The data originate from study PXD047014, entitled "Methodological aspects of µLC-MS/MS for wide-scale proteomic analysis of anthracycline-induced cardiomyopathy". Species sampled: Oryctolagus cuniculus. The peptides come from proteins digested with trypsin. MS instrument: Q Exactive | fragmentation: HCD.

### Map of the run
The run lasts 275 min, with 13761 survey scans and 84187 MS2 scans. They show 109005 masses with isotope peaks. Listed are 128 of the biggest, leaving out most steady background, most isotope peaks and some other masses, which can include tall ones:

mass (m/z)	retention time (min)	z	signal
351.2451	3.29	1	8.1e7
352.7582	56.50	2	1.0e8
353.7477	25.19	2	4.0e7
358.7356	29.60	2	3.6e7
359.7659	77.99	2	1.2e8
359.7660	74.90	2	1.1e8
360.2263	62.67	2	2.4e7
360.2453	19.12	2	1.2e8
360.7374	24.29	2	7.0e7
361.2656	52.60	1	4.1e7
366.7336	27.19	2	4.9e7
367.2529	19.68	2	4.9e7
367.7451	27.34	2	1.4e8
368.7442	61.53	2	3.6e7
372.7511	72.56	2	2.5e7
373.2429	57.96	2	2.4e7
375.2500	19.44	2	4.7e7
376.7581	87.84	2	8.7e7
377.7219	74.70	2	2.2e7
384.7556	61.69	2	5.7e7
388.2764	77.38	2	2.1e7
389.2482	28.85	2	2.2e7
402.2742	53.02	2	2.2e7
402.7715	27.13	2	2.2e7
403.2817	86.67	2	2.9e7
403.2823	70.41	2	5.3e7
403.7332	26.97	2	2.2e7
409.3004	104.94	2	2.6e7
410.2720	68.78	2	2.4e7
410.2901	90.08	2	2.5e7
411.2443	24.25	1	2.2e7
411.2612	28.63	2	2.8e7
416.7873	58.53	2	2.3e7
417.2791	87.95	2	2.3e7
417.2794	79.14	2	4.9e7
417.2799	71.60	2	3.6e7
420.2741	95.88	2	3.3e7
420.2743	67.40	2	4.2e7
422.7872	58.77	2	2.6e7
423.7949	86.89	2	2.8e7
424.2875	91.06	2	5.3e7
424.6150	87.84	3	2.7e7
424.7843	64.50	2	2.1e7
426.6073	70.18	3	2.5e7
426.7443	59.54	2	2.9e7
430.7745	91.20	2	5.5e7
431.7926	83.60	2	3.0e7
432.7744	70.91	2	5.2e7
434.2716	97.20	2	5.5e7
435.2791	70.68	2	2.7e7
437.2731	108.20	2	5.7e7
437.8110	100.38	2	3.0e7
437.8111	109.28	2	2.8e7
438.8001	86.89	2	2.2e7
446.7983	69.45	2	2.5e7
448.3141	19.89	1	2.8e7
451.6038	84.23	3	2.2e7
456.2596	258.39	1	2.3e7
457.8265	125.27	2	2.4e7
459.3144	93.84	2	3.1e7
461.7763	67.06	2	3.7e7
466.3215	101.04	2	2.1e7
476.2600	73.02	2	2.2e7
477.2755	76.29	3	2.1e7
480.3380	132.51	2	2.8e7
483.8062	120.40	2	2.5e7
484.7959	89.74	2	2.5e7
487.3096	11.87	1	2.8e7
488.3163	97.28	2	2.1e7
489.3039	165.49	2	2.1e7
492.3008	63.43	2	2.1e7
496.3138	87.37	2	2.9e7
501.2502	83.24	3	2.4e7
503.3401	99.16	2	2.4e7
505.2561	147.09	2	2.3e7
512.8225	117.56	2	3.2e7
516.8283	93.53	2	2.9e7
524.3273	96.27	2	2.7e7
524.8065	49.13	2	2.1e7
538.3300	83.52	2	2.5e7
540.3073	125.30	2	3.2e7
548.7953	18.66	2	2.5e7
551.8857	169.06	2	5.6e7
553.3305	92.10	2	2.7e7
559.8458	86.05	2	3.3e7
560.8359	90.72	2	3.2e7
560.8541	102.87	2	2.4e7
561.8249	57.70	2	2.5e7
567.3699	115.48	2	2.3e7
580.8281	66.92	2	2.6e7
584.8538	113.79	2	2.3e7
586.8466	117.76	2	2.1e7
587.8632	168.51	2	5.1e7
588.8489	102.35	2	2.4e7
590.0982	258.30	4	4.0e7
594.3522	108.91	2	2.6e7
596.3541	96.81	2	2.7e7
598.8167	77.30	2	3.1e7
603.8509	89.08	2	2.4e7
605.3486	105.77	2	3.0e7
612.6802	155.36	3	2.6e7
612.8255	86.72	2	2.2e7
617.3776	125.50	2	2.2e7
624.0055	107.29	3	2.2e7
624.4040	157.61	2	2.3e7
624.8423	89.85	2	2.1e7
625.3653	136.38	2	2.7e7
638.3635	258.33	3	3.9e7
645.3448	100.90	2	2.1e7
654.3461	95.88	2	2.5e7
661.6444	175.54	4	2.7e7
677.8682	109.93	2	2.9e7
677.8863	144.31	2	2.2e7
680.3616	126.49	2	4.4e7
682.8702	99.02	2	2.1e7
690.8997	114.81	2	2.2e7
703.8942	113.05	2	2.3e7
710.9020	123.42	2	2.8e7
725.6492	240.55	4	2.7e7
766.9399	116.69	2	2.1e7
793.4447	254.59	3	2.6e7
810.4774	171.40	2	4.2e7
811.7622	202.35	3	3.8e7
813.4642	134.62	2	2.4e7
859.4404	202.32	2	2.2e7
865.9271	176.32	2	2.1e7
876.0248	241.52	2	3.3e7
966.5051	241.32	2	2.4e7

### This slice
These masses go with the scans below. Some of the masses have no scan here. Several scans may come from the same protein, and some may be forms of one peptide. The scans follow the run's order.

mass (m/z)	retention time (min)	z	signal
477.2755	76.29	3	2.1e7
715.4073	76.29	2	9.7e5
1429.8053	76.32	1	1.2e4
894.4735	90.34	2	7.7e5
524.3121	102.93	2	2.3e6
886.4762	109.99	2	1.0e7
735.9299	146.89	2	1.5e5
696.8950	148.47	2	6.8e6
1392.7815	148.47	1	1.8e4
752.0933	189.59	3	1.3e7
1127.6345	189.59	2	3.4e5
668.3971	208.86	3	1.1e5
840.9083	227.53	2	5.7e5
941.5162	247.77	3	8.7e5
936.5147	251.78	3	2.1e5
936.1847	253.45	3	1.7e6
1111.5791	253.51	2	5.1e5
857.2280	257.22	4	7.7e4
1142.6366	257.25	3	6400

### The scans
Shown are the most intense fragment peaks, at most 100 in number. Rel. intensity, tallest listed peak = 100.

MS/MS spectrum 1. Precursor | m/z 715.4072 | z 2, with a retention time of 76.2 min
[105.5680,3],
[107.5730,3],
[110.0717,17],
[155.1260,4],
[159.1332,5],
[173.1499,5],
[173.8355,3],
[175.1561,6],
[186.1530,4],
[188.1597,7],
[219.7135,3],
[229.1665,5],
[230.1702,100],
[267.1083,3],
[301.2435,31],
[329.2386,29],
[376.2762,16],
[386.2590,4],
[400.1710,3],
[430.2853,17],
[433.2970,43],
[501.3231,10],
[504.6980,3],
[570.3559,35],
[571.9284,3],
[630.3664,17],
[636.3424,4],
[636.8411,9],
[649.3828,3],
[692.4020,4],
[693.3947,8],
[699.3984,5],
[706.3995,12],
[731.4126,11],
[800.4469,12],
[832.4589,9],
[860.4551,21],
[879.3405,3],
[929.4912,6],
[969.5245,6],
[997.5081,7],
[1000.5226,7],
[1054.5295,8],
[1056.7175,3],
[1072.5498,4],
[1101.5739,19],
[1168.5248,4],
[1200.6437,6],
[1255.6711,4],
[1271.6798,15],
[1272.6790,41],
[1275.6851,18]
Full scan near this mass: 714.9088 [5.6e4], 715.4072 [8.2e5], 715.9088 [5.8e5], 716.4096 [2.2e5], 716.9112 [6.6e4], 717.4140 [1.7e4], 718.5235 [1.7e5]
Fragment assignments: 376.2762 -> y1+ | 433.2970 -> y2+ | 570.3559 -> y3+ | 699.3984 -> y4+ | 800.4469 -> y5+ | 929.4912 -> y6+ | 1000.5226 -> y7+ | 1101.5739 -> y8+ | 329.2386 -> b1+ | 430.2853 -> b2+ | 501.3231 -> b3+ | 630.3664 -> b4+ | 731.4126 -> b5+ | 860.4551 -> b6+ | 997.5081 -> b7+ | 1054.5295 -> b8+ | 301.2435 -> a1+ | 832.4589 -> a6+ | 969.5245 -> a7+ | 706.3995 -> parent-H2O++ | 267.1083 -> int EH | 110.0717 -> imm(H) | 230.1702 -> tag ion
Top hit: [+229.1629]-VTAETEHGK[+229.1629] - secure, 99%

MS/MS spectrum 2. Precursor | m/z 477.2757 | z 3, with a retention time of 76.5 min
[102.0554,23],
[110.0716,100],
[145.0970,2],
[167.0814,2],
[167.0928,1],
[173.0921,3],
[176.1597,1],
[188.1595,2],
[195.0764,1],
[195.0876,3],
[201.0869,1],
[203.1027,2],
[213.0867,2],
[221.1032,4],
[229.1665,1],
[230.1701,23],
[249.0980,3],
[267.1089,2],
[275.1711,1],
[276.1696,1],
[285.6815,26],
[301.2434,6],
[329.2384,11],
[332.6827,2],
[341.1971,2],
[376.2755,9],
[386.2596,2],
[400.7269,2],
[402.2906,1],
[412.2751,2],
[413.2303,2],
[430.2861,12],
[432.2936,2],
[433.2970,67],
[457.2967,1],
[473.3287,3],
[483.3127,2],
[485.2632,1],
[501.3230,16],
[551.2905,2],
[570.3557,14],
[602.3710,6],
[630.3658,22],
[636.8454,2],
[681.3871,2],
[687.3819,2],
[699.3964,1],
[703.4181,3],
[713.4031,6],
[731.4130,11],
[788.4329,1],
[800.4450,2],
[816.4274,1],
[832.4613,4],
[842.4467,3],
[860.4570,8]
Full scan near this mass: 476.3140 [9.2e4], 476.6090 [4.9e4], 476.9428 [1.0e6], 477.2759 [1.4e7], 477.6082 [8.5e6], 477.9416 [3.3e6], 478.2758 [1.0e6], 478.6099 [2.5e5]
Same neutral mass as scan 1, in a different charge state and at about the same time. The peaks in common include that scan's b4+, b5+, b6+, y1+, y2+, y3+, y4+ and y5+.
Fragment assignments: 376.2755 -> y1+ | 433.2970 -> y2+ | 570.3557 -> y3+ | 285.6815 -> y3++ | 699.3964 -> y4+ | 800.4450 -> y5+ | 400.7269 -> y5++ | 551.2905 -> y8++ | 329.2384 -> b1+ | 430.2861 -> b2+ | 501.3230 -> b3+ | 630.3658 -> b4+ | 731.4130 -> b5+ | 860.4570 -> b6+ | 681.3871 -> y4-H2O+ | 341.1971 -> y4-H2O++ | 412.2751 -> b2-H2O+ | 483.3127 -> b3-H2O+ | 713.4031 -> b5-H2O+ | 842.4467 -> b6-H2O+ | 301.2434 -> a1+ | 402.2906 -> a2+ | 473.3287 -> a3+ | 602.3710 -> a4+ | 703.4181 -> a5+ | 832.4613 -> a6+ | 145.0970 -> int TA-CO | 167.0928 -> int HG-CO | 173.0921 -> int TA | 195.0876 -> int HG | 201.0869 -> int AE | 249.0980 -> int EH-H2O | 267.1089 -> int EH | 102.0554 -> imm(E) | 110.0716 -> imm(H) | 230.1701 -> tag ion
Top hit: [+229.1629]-VTAETEHGK[+229.1629] - secure, 99%

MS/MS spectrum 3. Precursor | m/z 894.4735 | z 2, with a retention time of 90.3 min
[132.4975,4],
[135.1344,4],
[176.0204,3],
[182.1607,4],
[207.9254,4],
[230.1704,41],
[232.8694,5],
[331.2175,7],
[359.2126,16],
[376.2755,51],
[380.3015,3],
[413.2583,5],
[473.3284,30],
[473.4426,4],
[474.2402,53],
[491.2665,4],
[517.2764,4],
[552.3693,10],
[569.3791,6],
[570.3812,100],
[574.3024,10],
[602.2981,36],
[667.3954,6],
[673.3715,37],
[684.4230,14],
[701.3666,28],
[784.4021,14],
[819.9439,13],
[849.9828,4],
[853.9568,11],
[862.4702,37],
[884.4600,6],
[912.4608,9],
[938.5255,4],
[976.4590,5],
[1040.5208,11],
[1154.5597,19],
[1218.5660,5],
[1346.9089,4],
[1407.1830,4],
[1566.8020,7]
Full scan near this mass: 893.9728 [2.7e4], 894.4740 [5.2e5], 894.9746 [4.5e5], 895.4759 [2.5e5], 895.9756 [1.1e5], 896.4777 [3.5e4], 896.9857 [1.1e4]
Fragment assignments: 376.2755 -> y1+ | 473.3284 -> y2+ | 570.3812 -> y3+ | 684.4230 -> y4+ | 359.2126 -> b1+ | 474.2402 -> b2+ | 602.2981 -> b3+ | 701.3666 -> b4+ | 976.4590 -> b6+ | 1218.5660 -> b8+ | 552.3693 -> y3-H2O+ | 667.3954 -> y4-NH3+ | 784.4021 -> b5-CH4SO+ | 912.4608 -> b6-CH4SO+ | 1040.5208 -> b7-CH4SO+ | 1154.5597 -> b8-CH4SO+ | 331.2175 -> a1+ | 574.3024 -> a3+ | 673.3715 -> a4+ | 862.4702 -> parent-CH4SO++ | 230.1704 -> tag ion
Top hit: [+229.1629]-EDQVM[+15.9949]QQNPPK[+229.1629] - secure, 99%

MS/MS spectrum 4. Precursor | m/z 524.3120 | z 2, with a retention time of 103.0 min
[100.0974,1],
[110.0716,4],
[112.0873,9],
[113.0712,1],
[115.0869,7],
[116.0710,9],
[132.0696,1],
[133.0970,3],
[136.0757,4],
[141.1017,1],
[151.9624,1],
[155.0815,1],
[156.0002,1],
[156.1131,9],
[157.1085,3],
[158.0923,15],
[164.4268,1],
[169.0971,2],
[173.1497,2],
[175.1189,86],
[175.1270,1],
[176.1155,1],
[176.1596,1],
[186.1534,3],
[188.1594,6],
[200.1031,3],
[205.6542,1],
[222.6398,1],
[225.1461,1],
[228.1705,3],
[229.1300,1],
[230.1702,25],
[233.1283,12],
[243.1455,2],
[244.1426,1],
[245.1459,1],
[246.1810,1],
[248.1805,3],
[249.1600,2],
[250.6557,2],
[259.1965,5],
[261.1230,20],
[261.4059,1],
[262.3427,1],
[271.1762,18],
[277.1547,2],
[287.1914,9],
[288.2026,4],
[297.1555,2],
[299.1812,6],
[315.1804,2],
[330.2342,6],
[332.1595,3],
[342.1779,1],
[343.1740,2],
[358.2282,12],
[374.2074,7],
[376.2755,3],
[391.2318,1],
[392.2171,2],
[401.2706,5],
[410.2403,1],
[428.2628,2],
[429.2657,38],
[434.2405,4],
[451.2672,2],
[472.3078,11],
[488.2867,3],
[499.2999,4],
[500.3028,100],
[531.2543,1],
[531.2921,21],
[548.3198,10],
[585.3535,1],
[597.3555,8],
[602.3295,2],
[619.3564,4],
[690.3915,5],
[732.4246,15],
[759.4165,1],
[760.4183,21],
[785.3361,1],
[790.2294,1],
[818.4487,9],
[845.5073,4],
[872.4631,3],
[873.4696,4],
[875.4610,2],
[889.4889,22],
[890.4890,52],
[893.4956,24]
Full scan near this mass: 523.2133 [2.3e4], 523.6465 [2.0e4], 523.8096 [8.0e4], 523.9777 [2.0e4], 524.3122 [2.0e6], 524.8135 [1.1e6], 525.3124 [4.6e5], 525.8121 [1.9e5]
Fragment assignments: 175.1189 -> y1+ | 288.2026 -> y2+ | 451.2672 -> y3+ | 548.3198 -> y4+ | 619.3564 -> y5+ | 690.3915 -> y6+ | 287.1914 -> b1+ | 358.2282 -> b2+ | 429.2657 -> b3+ | 500.3028 -> b4+ | 597.3555 -> b5+ | 760.4183 -> b6+ | 157.1085 -> y1-H2O+ | 158.0923 -> y1-NH3+ | 271.1762 -> y2-NH3+ | 434.2405 -> y3-NH3+ | 531.2921 -> y4-NH3+ | 602.3295 -> y5-NH3+ | 259.1965 -> a1+ | 330.2342 -> a2+ | 401.2706 -> a3+ | 472.3078 -> a4+ | 732.4246 -> a6+ | 141.1017 -> int AP-CO | 169.0971 -> int AP | 233.1283 -> int PY-CO | 249.1600 -> int YL-CO | 261.1230 -> int PY | 277.1547 -> int YL | 332.1595 -> int APY | 374.2074 -> int PYL | 112.0873 -> imm(R-NH3) | 136.0757 -> imm(Y) | 230.1702 -> tag ion
Top hit: [+229.1629]-GAAAPYLR - secure, 99%

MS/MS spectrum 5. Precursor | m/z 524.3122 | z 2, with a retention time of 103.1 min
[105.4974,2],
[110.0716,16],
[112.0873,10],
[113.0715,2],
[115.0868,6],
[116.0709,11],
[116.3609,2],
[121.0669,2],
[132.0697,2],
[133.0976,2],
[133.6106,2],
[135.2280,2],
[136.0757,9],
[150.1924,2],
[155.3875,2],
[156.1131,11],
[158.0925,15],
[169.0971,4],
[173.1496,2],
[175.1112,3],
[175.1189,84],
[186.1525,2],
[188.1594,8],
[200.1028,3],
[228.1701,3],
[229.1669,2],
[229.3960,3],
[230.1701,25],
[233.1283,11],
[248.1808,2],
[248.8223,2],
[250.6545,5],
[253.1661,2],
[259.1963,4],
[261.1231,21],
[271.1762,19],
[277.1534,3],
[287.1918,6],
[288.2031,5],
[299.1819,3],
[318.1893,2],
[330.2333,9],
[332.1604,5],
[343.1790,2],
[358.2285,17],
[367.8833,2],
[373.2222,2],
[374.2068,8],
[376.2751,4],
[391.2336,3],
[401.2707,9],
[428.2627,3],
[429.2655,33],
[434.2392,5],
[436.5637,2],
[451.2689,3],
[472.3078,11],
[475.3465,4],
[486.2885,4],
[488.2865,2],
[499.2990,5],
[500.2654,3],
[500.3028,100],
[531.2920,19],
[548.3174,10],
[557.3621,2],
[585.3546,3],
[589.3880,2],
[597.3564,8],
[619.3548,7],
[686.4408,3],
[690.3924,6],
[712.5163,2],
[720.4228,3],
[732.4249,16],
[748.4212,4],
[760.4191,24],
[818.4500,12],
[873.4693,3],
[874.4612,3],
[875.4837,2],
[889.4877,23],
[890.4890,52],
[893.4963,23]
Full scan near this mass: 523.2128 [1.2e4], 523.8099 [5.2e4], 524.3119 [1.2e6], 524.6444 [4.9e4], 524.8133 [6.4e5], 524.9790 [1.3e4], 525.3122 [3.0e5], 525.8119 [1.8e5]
The same precursor as scan 4 and at about the same time. The peaks in common include scan 4's b5+, b6+, y1+, y2+, y3+, y4+, y5+ and y6+.
Fragment assignments: 175.1189 -> y1+ | 288.2031 -> y2+ | 451.2689 -> y3+ | 548.3174 -> y4+ | 619.3548 -> y5+ | 690.3924 -> y6+ | 287.1918 -> b1+ | 358.2285 -> b2+ | 429.2655 -> b3+ | 500.3028 -> b4+ | 597.3564 -> b5+ | 760.4191 -> b6+ | 158.0925 -> y1-NH3+ | 271.1762 -> y2-NH3+ | 434.2392 -> y3-NH3+ | 531.2920 -> y4-NH3+ | 259.1963 -> a1+ | 330.2333 -> a2+ | 401.2707 -> a3+ | 472.3078 -> a4+ | 732.4249 -> a6+ | 169.0971 -> int AP | 233.1283 -> int PY-CO | 261.1231 -> int PY | 277.1534 -> int YL | 332.1604 -> int APY | 374.2068 -> int PYL | 112.0873 -> imm(R-NH3) | 136.0757 -> imm(Y) | 230.1701 -> tag ion
Top hit: [+229.1629]-GAAAPYLR - secure, 99%

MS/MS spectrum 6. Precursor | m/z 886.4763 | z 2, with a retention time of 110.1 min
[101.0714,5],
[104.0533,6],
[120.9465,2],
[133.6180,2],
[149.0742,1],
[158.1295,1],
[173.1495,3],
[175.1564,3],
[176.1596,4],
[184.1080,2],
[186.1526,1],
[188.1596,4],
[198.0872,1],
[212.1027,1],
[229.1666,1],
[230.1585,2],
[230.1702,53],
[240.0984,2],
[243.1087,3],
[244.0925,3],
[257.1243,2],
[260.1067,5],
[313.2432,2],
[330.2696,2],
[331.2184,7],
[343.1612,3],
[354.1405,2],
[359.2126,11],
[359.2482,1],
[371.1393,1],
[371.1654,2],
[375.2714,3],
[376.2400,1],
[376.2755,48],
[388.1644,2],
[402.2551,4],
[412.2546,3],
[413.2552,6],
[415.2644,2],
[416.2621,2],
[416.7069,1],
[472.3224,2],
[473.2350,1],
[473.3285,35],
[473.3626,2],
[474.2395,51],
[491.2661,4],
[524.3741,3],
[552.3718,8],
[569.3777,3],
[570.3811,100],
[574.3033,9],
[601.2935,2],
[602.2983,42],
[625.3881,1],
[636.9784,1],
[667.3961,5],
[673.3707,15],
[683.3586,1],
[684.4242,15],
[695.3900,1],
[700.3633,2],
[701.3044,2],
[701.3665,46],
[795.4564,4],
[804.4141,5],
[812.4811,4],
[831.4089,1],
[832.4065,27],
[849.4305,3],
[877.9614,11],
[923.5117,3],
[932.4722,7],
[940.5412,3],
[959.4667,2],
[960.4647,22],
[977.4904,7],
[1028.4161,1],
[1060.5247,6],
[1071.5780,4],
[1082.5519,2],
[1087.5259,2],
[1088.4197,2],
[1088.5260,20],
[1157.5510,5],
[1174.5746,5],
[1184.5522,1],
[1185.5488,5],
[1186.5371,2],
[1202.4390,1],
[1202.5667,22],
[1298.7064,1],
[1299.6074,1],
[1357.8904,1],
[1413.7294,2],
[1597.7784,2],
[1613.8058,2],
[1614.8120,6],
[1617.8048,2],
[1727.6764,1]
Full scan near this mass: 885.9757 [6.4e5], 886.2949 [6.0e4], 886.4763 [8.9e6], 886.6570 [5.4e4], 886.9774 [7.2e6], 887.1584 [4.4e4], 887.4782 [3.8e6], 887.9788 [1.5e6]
Against scan 3, the neutral mass is about 15.99 Da lighter. Shared peaks include that scan's b1+, b2+, b3+, b4+, y1+, y2+, y3+ and y4+. Moved by the same mass: scan 3's b6+ to 960.4647, b8+ to 1202.5667.
Fragment assignments: 376.2755 -> y1+ | 473.3285 -> y2+ | 570.3811 -> y3+ | 684.4242 -> y4+ | 812.4811 -> y5+ | 940.5412 -> y6+ | 1071.5780 -> y7+ | 1298.7064 -> y9+ | 1413.7294 -> y10+ | 359.2126 -> b1+ | 474.2395 -> b2+ | 602.2983 -> b3+ | 701.3665 -> b4+ | 832.4065 -> b5+ | 960.4647 -> b6+ | 1088.5260 -> b7+ | 1202.5667 -> b8+ | 359.2482 -> y1-NH3+ | 552.3718 -> y3-H2O+ | 667.3961 -> y4-NH3+ | 795.4564 -> y5-NH3+ | 923.5117 -> y6-NH3+ | 683.3586 -> b4-H2O+ | 1184.5522 -> b8-H2O+ | 1185.5488 -> b8-NH3+ | 331.2184 -> a1+ | 574.3033 -> a3+ | 673.3707 -> a4+ | 804.4141 -> a5+ | 932.4722 -> a6+ | 1060.5247 -> a7+ | 1174.5746 -> a8+ | 877.9614 -> parent-NH3++ | 184.1080 -> int NP-CO | 212.1027 -> int NP | 243.1087 -> int QN | 244.0925 -> int DQ | 257.1243 -> int QQ | 260.1067 -> int MQ | 343.1612 -> int DQV | 371.1654 -> int QQN | 388.1644 -> int MQQ | 101.0714 -> imm(Q) | 104.0533 -> imm(M) | 230.1702 -> tag ion
Top hit: [+229.1629]-EDQVMQQNPPK[+229.1629] - secure, 99%

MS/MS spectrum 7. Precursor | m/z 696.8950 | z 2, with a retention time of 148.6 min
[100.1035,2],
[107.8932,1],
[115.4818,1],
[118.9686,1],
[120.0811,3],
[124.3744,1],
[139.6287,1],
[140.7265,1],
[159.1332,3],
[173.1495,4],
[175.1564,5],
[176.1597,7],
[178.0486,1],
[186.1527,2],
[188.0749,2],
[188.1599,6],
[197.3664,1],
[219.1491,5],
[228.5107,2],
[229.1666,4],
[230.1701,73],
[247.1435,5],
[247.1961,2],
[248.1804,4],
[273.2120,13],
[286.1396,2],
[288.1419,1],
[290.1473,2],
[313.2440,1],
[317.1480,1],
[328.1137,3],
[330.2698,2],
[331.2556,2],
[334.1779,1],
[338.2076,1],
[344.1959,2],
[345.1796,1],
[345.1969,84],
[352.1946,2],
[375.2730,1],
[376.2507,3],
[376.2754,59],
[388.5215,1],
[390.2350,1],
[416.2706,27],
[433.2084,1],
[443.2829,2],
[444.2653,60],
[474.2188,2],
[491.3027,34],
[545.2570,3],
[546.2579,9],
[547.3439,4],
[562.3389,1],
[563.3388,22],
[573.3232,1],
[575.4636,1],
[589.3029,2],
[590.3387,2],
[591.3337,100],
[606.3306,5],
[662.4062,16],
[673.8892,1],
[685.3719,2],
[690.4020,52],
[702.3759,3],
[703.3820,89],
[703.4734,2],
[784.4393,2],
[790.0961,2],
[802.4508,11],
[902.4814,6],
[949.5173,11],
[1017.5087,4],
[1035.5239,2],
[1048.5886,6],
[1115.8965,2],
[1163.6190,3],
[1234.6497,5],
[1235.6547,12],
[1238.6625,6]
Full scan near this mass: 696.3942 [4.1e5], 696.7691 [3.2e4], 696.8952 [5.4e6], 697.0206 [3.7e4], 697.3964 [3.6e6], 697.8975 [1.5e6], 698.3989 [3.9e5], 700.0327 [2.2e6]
Fragment assignments: 376.2754 -> y1+ | 491.3027 -> y2+ | 606.3306 -> y3+ | 703.3820 -> y4+ | 352.1946 -> y4++ | 802.4508 -> y5+ | 949.5173 -> y6+ | 1048.5886 -> y7+ | 345.1969 -> b1+ | 444.2653 -> b2+ | 591.3337 -> b3+ | 690.4020 -> b4+ | 902.4814 -> b6+ | 1017.5087 -> b7+ | 589.3029 -> y3-NH3+ | 685.3719 -> y4-H2O+ | 784.4393 -> y5-H2O+ | 573.3232 -> b3-H2O+ | 416.2706 -> a2+ | 563.3388 -> a3+ | 662.4062 -> a4+ | 219.1491 -> int VF-CO | 247.1435 -> int VF | 328.1137 -> int PDD | 344.1959 -> int FVP | 120.0811 -> imm(F) | 230.1701 -> tag ion
Top hit: [+229.1629]-DVFVPDDK[+229.1629] - secure, 99%

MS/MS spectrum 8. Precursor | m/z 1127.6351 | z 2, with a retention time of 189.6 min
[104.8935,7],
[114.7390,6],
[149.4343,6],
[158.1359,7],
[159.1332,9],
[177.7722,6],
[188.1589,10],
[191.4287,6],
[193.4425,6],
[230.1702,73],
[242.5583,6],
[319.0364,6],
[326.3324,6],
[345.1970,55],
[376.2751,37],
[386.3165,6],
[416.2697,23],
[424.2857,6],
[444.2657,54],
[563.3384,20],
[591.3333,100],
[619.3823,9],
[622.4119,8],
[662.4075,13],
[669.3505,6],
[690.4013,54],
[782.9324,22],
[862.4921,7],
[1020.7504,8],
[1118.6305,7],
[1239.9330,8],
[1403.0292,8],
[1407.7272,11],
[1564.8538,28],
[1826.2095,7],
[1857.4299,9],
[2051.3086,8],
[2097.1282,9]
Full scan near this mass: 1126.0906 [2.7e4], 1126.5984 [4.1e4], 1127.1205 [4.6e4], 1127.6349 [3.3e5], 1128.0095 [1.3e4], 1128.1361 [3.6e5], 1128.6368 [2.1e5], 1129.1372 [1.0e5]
Relative to scan 7, the neutral mass is about 861.48 Da heavier. Shared peaks include that scan's b1+, b2+, b3+, b4+ and y1+. Moved by the same mass, divided by the ion's charge: that scan's y4+ to 1564.8538 (y9+ here), y4++ to 782.9324 (y9++ here).
Fragment assignments: 376.2751 -> y1+ | 622.4119 -> y3+ | 619.3823 -> y6++ | 1564.8538 -> y9+ | 782.9324 -> y9++ | 345.1970 -> b1+ | 444.2657 -> b2+ | 591.3333 -> b3+ | 690.4013 -> b4+ | 862.4921 -> y5-H2O+ | 416.2697 -> a2+ | 563.3384 -> a3+ | 662.4075 -> a4+ | 1118.6305 -> parent-H2O++ | 230.1702 -> tag ion
Top hit: [+229.1629]-DVFVPDDK[+229.1629]EEFVK[+229.1629] - secure, 99%

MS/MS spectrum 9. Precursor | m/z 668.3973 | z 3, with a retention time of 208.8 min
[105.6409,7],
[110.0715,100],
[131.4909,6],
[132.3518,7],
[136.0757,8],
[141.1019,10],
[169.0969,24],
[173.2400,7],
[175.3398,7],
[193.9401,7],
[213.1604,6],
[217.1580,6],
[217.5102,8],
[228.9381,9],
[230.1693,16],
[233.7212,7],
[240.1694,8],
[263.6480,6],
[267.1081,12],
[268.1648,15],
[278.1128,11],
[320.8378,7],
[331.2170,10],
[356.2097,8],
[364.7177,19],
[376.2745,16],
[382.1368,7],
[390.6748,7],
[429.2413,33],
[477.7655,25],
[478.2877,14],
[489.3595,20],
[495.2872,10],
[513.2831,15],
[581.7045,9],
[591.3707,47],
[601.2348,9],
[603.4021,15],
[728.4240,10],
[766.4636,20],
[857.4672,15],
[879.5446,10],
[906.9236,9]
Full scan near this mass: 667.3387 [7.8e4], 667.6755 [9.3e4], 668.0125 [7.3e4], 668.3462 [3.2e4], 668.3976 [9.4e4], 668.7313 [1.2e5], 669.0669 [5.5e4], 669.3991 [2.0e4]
Fragment assignments: 376.2745 -> y1+ | 489.3595 -> y2+ | 603.4021 -> y3+ | 766.4636 -> y4+ | 879.5446 -> y5+ | 331.2170 -> b1+ | 478.2877 -> b2+ | 591.3707 -> b3+ | 728.4240 -> b4+ | 364.7177 -> b4++ | 857.4672 -> b5+ | 429.2413 -> b5++ | 477.7655 -> b6++ | 513.2831 -> b7++ | 141.1019 -> int PA-CO | 169.0969 -> int PA | 213.1604 -> int VL | 267.1081 -> int HE | 268.1648 -> int PAV | 278.1128 -> int YN | 110.0715 -> imm(H) | 136.0757 -> imm(Y) | 230.1693 -> tag ion
Top hit: [+229.1629]-TFLHEPAVLYNLK[+229.1629] - secure, 99%

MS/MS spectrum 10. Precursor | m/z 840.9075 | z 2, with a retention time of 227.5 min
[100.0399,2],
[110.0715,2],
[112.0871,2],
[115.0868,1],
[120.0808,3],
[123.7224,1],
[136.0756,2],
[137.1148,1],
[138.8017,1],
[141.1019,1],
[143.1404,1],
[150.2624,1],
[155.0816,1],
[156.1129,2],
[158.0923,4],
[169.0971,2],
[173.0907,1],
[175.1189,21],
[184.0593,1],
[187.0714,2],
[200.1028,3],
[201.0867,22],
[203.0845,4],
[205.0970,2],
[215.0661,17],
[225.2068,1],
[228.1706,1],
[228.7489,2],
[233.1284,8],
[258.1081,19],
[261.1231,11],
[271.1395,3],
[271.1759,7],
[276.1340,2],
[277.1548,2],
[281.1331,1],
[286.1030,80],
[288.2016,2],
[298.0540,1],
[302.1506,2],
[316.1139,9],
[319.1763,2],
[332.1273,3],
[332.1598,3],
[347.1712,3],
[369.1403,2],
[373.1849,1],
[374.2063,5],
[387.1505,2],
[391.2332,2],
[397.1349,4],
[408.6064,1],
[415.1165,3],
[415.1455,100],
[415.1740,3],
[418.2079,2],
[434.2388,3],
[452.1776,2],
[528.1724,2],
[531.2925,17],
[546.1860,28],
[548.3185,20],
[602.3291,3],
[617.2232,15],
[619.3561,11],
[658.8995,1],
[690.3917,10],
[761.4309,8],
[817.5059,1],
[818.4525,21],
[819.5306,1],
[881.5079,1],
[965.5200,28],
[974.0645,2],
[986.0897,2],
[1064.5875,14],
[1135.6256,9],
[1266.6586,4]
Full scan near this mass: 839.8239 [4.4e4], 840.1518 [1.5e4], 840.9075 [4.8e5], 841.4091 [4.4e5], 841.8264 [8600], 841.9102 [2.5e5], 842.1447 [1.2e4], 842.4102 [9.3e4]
Compared with scan 5, this peptide measures about 633.19 Da heavier. Recurring here: that scan's y1+, y2+, y4+, y5+ and y6+.
Fragment assignments: 175.1189 -> y1+ | 288.2016 -> y2+ | 548.3185 -> y4+ | 619.3561 -> y5+ | 690.3917 -> y6+ | 761.4309 -> y7+ | 818.4525 -> y8+ | 965.5200 -> y9+ | 1064.5875 -> y10+ | 1135.6256 -> y11+ | 1266.6586 -> y12+ | 100.0399 -> b1+ | 215.0661 -> b2+ | 286.1030 -> b3+ | 415.1455 -> b4+ | 546.1860 -> b5+ | 617.2232 -> b6+ | 158.0923 -> y1-NH3+ | 271.1759 -> y2-NH3+ | 434.2388 -> y3-NH3+ | 531.2925 -> y4-NH3+ | 602.3291 -> y5-NH3+ | 397.1349 -> b4-H2O+ | 528.1724 -> b5-H2O+ | 187.0714 -> a2+ | 258.1081 -> a3+ | 387.1505 -> a4+ | 141.1019 -> int AP-CO | 169.0971 -> int AP | 173.0907 -> int AE-CO | 200.1028 -> int GAA | 201.0867 -> int AE | 203.0845 -> int MA | 205.0970 -> int FG | 233.1284 -> int PY-CO | 261.1231 -> int PY | 271.1395 -> int GAAA | 276.1340 -> int FGA | 277.1548 -> int YL | 302.1506 -> int MAV | 316.1139 -> int DAE | 332.1273 -> int AEM | 332.1598 -> int APY | 347.1712 -> int FGAA | 374.2063 -> int PYL | 112.0871 -> imm(R-NH3) | 120.0808 -> imm(F) | 136.0756 -> imm(Y)
Top hit: [+42.0106]-GDAEMAVFGAAAPYLR - secure, 99%

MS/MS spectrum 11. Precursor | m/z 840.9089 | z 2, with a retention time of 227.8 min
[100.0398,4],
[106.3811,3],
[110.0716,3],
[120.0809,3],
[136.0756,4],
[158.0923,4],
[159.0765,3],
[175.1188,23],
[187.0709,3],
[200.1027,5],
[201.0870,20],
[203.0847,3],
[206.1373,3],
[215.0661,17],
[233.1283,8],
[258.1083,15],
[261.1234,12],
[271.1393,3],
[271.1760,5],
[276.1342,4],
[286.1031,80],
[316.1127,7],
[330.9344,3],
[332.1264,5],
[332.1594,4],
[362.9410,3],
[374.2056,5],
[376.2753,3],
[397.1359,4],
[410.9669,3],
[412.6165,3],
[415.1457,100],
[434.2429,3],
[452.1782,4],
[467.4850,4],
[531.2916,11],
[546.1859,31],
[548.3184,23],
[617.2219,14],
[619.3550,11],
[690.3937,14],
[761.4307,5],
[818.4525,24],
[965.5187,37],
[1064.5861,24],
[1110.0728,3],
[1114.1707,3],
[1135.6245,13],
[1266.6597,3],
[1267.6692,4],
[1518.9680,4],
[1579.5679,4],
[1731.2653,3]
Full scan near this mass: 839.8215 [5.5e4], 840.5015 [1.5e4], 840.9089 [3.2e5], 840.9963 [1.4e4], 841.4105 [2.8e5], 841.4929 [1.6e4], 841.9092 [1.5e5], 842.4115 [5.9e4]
The same precursor as scan 10 and at about the same time. Shared peaks include scan 10's y5+, y6+, y7+, y8+, y9+, y10+, y11+ and y12+.
Fragment assignments: 175.1188 -> y1+ | 548.3184 -> y4+ | 619.3550 -> y5+ | 690.3937 -> y6+ | 761.4307 -> y7+ | 818.4525 -> y8+ | 965.5187 -> y9+ | 1064.5861 -> y10+ | 1135.6245 -> y11+ | 1266.6597 -> y12+ | 100.0398 -> b1+ | 215.0661 -> b2+ | 286.1031 -> b3+ | 415.1457 -> b4+ | 546.1859 -> b5+ | 617.2219 -> b6+ | 158.0923 -> y1-NH3+ | 271.1760 -> y2-NH3+ | 434.2429 -> y3-NH3+ | 531.2916 -> y4-NH3+ | 397.1359 -> b4-H2O+ | 187.0709 -> a2+ | 258.1083 -> a3+ | 200.1027 -> int GAA | 201.0870 -> int AE | 203.0847 -> int MA | 233.1283 -> int PY-CO | 261.1234 -> int PY | 271.1393 -> int GAAA | 276.1342 -> int FGA | 316.1127 -> int DAE | 332.1264 -> int AEM | 332.1594 -> int APY | 374.2056 -> int PYL | 120.0809 -> imm(F) | 136.0756 -> imm(Y) | 1267.6692 -> y12+ M+1
Top hit: [+42.0106]-GDAEMAVFGAAAPYLR - secure, 99%

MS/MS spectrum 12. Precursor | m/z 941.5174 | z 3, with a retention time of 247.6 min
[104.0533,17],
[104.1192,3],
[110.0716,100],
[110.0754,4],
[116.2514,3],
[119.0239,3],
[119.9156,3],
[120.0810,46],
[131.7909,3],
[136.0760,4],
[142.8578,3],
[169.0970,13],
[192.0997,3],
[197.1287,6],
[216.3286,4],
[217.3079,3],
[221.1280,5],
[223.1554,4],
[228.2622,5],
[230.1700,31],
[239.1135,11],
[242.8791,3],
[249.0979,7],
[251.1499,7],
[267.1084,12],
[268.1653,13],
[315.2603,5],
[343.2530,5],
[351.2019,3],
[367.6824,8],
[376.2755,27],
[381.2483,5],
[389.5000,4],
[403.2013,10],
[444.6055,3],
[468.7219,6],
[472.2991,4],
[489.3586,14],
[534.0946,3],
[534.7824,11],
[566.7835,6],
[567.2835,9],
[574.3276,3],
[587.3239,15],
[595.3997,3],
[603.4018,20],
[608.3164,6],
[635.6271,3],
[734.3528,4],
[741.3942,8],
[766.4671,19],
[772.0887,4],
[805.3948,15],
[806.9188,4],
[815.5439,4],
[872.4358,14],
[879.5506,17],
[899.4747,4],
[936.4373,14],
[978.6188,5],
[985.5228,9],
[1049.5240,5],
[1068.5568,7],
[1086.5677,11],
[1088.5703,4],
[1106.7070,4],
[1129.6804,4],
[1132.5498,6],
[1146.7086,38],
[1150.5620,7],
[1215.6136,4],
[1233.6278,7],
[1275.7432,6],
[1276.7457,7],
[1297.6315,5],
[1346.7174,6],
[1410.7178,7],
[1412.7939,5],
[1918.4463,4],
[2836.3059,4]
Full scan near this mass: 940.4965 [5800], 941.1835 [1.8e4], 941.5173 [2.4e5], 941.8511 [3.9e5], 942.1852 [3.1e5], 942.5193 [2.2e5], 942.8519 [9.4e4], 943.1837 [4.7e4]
Compared with scan 9, this peptide measures about 819.36 Da heavier. Recurring here: scan 9's y1+, y2+, y3+, y4+ and y5+. Moved by the same mass: scan 9's b1+ to 1150.5620 (b8+ here), b2+ to 1297.6315 (b9+ here), b3+ to 1410.7178 (b10+ here).
Fragment assignments: 376.2755 -> y1+ | 489.3586 -> y2+ | 603.4018 -> y3+ | 766.4671 -> y4+ | 879.5506 -> y5+ | 978.6188 -> y6+ | 1146.7086 -> y8+ | 1275.7432 -> y9+ | 1412.7939 -> y10+ | 343.2530 -> b1+ | 472.2991 -> b2+ | 587.3239 -> b3+ | 734.3528 -> b4+ | 805.3948 -> b5+ | 936.4373 -> b6+ | 1049.5240 -> b7+ | 1150.5620 -> b8+ | 1297.6315 -> b9+ | 1410.7178 -> b10+ | 1129.6804 -> y8-NH3+ | 741.3942 -> b5-CH4SO+ | 872.4358 -> b6-CH4SO+ | 985.5228 -> b7-CH4SO+ | 1086.5677 -> b8-CH4SO+ | 1132.5498 -> b8-H2O+ | 1346.7174 -> b10-CH4SO+ | 1215.6136 -> b19-NH3++ | 315.2603 -> a1+ | 169.0970 -> int PA | 223.1554 -> int LH-CO | 239.1135 -> int HE-CO | 249.0979 -> int HE-H2O | 251.1499 -> int LH | 267.1084 -> int HE | 268.1653 -> int PAV | 381.2483 -> int PAVL | 104.0533 -> imm(M) | 110.0716 -> imm(H) | 120.0810 -> imm(F) | 136.0760 -> imm(Y) | 230.1700 -> tag ion | 1276.7457 -> y9+ M+1
Top hit: [+229.1629]-IEDM[+15.9949]AMLTFLHEPAVLYNLK[+229.1629] - secure, 99%

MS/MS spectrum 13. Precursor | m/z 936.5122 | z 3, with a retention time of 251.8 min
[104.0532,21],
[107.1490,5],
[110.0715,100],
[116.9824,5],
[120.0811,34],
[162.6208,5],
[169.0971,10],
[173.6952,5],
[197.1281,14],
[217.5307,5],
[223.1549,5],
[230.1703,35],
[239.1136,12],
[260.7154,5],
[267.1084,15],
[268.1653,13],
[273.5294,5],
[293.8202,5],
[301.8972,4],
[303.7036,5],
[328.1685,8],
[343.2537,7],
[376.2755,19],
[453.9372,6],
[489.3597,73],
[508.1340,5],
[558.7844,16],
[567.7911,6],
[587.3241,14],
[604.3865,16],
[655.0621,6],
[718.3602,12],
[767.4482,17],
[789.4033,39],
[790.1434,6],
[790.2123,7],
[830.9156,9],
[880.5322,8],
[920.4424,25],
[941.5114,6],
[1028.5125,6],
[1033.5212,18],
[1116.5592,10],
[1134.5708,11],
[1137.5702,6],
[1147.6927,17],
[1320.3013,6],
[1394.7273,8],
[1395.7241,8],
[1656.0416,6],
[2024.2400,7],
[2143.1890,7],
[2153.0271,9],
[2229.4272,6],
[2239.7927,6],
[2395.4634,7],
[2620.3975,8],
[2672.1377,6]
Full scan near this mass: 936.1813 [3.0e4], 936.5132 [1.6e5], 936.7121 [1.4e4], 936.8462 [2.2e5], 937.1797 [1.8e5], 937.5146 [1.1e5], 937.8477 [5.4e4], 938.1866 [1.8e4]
Relative to scan 12, this peptide measures about 15.02 Da lighter. Recurring here: scan 12's b1+, b3+, y1+ and y2+.
Fragment assignments: 376.2755 -> y1+ | 489.3597 -> y2+ | 604.3865 -> y3+ | 767.4482 -> y4+ | 880.5322 -> y5+ | 1147.6927 -> y8+ | 343.2537 -> b1+ | 587.3241 -> b3+ | 718.3602 -> b4+ | 789.4033 -> b5+ | 920.4424 -> b6+ | 1033.5212 -> b7+ | 1134.5708 -> b8+ | 1394.7273 -> b10+ | 830.9156 -> b12++ | 1116.5592 -> b8-H2O+ | 169.0971 -> int PA | 239.1136 -> int HE-CO | 267.1084 -> int HE | 268.1653 -> int PAV | 104.0532 -> imm(M) | 110.0715 -> imm(H) | 120.0811 -> imm(F) | 230.1703 -> tag ion | 1395.7241 -> b10+ M+1
Top hit: [+229.1629]-IEDMAMLTFLHEPAVLYN[+0.9840]LK[+229.1629] - secure, 99%

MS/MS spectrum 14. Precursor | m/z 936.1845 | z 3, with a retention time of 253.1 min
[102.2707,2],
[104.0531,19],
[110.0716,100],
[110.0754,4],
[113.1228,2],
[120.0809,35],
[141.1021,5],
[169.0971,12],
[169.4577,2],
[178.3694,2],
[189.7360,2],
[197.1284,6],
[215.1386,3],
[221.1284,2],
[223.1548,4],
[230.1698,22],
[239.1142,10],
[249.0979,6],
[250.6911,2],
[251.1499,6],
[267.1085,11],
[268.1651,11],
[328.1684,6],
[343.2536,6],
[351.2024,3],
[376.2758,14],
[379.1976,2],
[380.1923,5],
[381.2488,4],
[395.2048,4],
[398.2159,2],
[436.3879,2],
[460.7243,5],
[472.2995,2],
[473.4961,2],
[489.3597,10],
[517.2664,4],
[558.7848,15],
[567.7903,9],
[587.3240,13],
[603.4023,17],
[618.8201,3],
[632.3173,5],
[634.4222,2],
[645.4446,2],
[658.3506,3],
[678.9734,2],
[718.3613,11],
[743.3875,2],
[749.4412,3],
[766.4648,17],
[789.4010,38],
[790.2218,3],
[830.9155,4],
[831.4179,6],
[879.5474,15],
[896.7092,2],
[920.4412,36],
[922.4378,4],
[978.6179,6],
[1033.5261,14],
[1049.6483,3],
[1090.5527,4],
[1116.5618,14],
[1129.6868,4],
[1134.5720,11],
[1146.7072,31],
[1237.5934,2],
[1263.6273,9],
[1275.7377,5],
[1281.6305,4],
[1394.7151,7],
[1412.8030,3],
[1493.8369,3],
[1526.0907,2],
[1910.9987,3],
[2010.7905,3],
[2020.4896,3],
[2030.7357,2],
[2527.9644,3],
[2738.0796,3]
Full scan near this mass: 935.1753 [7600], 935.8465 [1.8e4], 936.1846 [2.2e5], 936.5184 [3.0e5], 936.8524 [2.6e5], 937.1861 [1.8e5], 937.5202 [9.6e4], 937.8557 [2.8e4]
Compared with scan 13, the neutral mass is about 0.98 Da lighter. The peaks in common include that scan's b5+, b6+, b7+, b8+, b10+, b12++, y1+ and y2+. Moved by the same mass: that scan's y3+ to 603.4023, y4+ to 766.4648, y5+ to 879.5474, y8+ to 1146.7072.
Fragment assignments: 376.2758 -> y1+ | 489.3597 -> y2+ | 603.4023 -> y3+ | 766.4648 -> y4+ | 879.5474 -> y5+ | 978.6179 -> y6+ | 1049.6483 -> y7+ | 1146.7072 -> y8+ | 1275.7377 -> y9+ | 1412.8030 -> y10+ | 343.2536 -> b1+ | 472.2995 -> b2+ | 587.3240 -> b3+ | 718.3613 -> b4+ | 789.4010 -> b5+ | 920.4412 -> b6+ | 1033.5261 -> b7+ | 1134.5720 -> b8+ | 1281.6305 -> b9+ | 1394.7151 -> b10+ | 830.9155 -> b12++ | 749.4412 -> y4-NH3+ | 1129.6868 -> y8-NH3+ | 1116.5618 -> b8-H2O+ | 1263.6273 -> b9-H2O+ | 141.1021 -> int PA-CO | 169.0971 -> int PA | 197.1284 -> int LT-H2O | 215.1386 -> int LT | 223.1548 -> int LH-CO | 239.1142 -> int HE-CO | 249.0979 -> int HE-H2O | 251.1499 -> int LH | 267.1085 -> int HE | 268.1651 -> int PAV | 380.1923 -> int LHE | 381.2488 -> int PAVL | 398.2159 -> int FLH | 658.3506 -> int PAVLYN | 104.0531 -> imm(M) | 110.0716 -> imm(H) | 120.0809 -> imm(F) | 230.1698 -> tag ion | 831.4179 -> b12++ M+1
Top hit: [+229.1629]-IEDMAMLTFLHEPAVLYNLK[+229.1629] - secure, 99%

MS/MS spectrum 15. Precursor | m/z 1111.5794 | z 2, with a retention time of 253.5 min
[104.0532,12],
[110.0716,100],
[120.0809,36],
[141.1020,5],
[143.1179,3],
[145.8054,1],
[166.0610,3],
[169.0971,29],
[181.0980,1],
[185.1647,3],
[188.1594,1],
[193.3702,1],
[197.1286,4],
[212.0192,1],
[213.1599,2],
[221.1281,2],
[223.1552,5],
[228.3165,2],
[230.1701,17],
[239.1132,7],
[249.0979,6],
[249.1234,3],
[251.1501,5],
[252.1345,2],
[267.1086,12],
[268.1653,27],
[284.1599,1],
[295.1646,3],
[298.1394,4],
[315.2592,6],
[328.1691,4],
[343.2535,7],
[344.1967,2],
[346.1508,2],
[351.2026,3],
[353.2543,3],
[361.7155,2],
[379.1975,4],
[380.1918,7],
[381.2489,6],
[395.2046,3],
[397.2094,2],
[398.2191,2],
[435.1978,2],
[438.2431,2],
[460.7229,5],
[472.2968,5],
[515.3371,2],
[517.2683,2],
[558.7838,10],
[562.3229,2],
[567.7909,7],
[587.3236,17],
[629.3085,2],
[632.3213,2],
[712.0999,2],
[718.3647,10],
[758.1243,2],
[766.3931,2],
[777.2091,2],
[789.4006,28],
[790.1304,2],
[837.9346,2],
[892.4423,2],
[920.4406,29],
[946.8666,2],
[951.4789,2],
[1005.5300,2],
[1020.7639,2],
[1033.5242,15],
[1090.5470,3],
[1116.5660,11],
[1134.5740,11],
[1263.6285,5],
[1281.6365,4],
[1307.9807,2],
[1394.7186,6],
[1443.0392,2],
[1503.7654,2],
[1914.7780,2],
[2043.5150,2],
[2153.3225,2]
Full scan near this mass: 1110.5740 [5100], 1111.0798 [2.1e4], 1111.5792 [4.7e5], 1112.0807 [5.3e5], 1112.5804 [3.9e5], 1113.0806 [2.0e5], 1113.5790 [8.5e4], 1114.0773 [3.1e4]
Relative to scan 14, the neutral mass is about 584.39 Da lighter. Shared peaks include that scan's b3+, b4+, b5+, b6+, b7+, b8+, b9+ and b10+. Shifted by that mass: scan 14's y5+ to 295.1646 (y2+ here), y8+ to 562.3229 (y5+ here).
Fragment assignments: 295.1646 -> y2+ | 562.3229 -> y5+ | 343.2535 -> b1+ | 472.2968 -> b2+ | 587.3236 -> b3+ | 718.3647 -> b4+ | 789.4006 -> b5+ | 920.4406 -> b6+ | 1033.5242 -> b7+ | 1134.5740 -> b8+ | 1281.6365 -> b9+ | 1394.7186 -> b10+ | 766.3931 -> b11++ | 1116.5660 -> b8-H2O+ | 1263.6285 -> b9-H2O+ | 315.2592 -> a1+ | 892.4423 -> a6+ | 1005.5300 -> a7+ | 141.1020 -> int PA-CO | 169.0971 -> int PA | 185.1647 -> int VL-CO | 213.1599 -> int VL | 221.1281 -> int TF-CO | 223.1552 -> int LH-CO | 239.1132 -> int HE-CO | 249.0979 -> int HE-H2O | 249.1234 -> int TF | 251.1501 -> int LH | 267.1086 -> int HE | 268.1653 -> int PAV | 298.1394 -> int EPA | 380.1918 -> int LHE | 381.2489 -> int PAVL | 397.2094 -> int EPAV | 398.2191 -> int FLH | 435.1978 -> int HEPA | 104.0532 -> imm(M) | 110.0716 -> imm(H) | 120.0809 -> imm(F) | 230.1701 -> tag ion
Top hit: [+229.1629]-IEDMAMLTFLHEPAVLY - secure, 99%

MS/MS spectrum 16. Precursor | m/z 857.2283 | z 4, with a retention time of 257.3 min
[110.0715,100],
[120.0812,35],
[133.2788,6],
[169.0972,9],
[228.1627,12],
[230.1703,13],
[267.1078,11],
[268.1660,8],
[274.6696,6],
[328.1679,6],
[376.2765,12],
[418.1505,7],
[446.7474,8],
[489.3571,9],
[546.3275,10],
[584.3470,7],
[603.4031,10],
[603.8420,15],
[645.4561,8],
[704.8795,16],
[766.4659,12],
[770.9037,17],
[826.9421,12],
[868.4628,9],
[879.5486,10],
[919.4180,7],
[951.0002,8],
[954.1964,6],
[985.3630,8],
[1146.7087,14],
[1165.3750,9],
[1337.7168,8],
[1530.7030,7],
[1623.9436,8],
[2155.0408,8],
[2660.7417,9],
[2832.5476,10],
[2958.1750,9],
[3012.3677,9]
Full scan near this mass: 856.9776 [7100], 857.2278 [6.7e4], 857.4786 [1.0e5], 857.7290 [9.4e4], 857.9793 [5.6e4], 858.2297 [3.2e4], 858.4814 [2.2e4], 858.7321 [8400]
Compared with scan 14, the neutral mass is about 619.35 Da heavier. The peaks in common include that scan's y1+, y2+, y3+, y4+, y5+ and y8+. Shifted by that mass: that scan's b4+ to 1337.7168 (b7+ here).
Fragment assignments: 376.2765 -> y1+ | 489.3571 -> y2+ | 603.4031 -> y3+ | 766.4659 -> y4+ | 879.5486 -> y5+ | 1146.7087 -> y8+ | 546.3275 -> b5++ | 603.8420 -> b6++ | 1337.7168 -> b7+ | 704.8795 -> b8++ | 826.9421 -> b10++ | 951.0002 -> b12++ | 868.4628 -> b11-H2O++ | 169.0972 -> int PA | 267.1078 -> int HE | 268.1660 -> int PAV | 110.0715 -> imm(H) | 120.0812 -> imm(F) | 230.1703 -> tag ion
Top hit: [+229.1629]-FDK[+229.1629]IEDMAMLTFLHEPAVLYNLK[+229.1629] - secure, 99%

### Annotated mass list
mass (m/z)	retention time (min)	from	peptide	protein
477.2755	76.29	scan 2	[+229.1629]-VTAETEHGK[+229.1629]	MYH7
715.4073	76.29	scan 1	[+229.1629]-VTAETEHGK[+229.1629]	MYH7
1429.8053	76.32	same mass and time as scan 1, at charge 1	[+229.1629]-VTAETEHGK[+229.1629]	MYH7
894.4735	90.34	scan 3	[+229.1629]-EDQVM[+15.9949]QQNPPK[+229.1629]	MYH7
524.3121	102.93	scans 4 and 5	[+229.1629]-GAAAPYLR	MYH7
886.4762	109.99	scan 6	[+229.1629]-EDQVMQQNPPK[+229.1629]	MYH7
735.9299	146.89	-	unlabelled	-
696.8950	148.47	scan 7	[+229.1629]-DVFVPDDK[+229.1629]	MYH7
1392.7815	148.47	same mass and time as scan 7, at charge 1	[+229.1629]-DVFVPDDK[+229.1629]	MYH7
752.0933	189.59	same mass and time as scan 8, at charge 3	[+229.1629]-DVFVPDDK[+229.1629]EEFVK[+229.1629]	MYH7
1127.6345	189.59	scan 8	[+229.1629]-DVFVPDDK[+229.1629]EEFVK[+229.1629]	MYH7
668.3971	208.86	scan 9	[+229.1629]-TFLHEPAVLYNLK[+229.1629]	MYH7
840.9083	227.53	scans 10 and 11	[+42.0106]-GDAEMAVFGAAAPYLR	MYH7
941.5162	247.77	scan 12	[+229.1629]-IEDM[+15.9949]AMLTFLHEPAVLYNLK[+229.1629]	MYH7
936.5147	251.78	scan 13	[+229.1629]-IEDMAMLTFLHEPAVLYN[+0.9840]LK[+229.1629]	MYH7
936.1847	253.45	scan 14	[+229.1629]-IEDMAMLTFLHEPAVLYNLK[+229.1629]	MYH7
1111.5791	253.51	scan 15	[+229.1629]-IEDMAMLTFLHEPAVLY	MYH7
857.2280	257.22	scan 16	[+229.1629]-FDK[+229.1629]IEDMAMLTFLHEPAVLYNLK[+229.1629]	MYH7
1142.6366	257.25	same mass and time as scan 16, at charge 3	[+229.1629]-FDK[+229.1629]IEDMAMLTFLHEPAVLYNLK[+229.1629]	MYH7

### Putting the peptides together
- Scans 1, 2, 3, 4, 5, 6, 7, 8, 9, 10, 11, 12, 13, 14, 15 and 16: 10 peptides of Myosin-7 (MYH7, G1TW48). These scans cover residues 2-17, 36-48, 59-67 and 73-106 of its 1935 residues.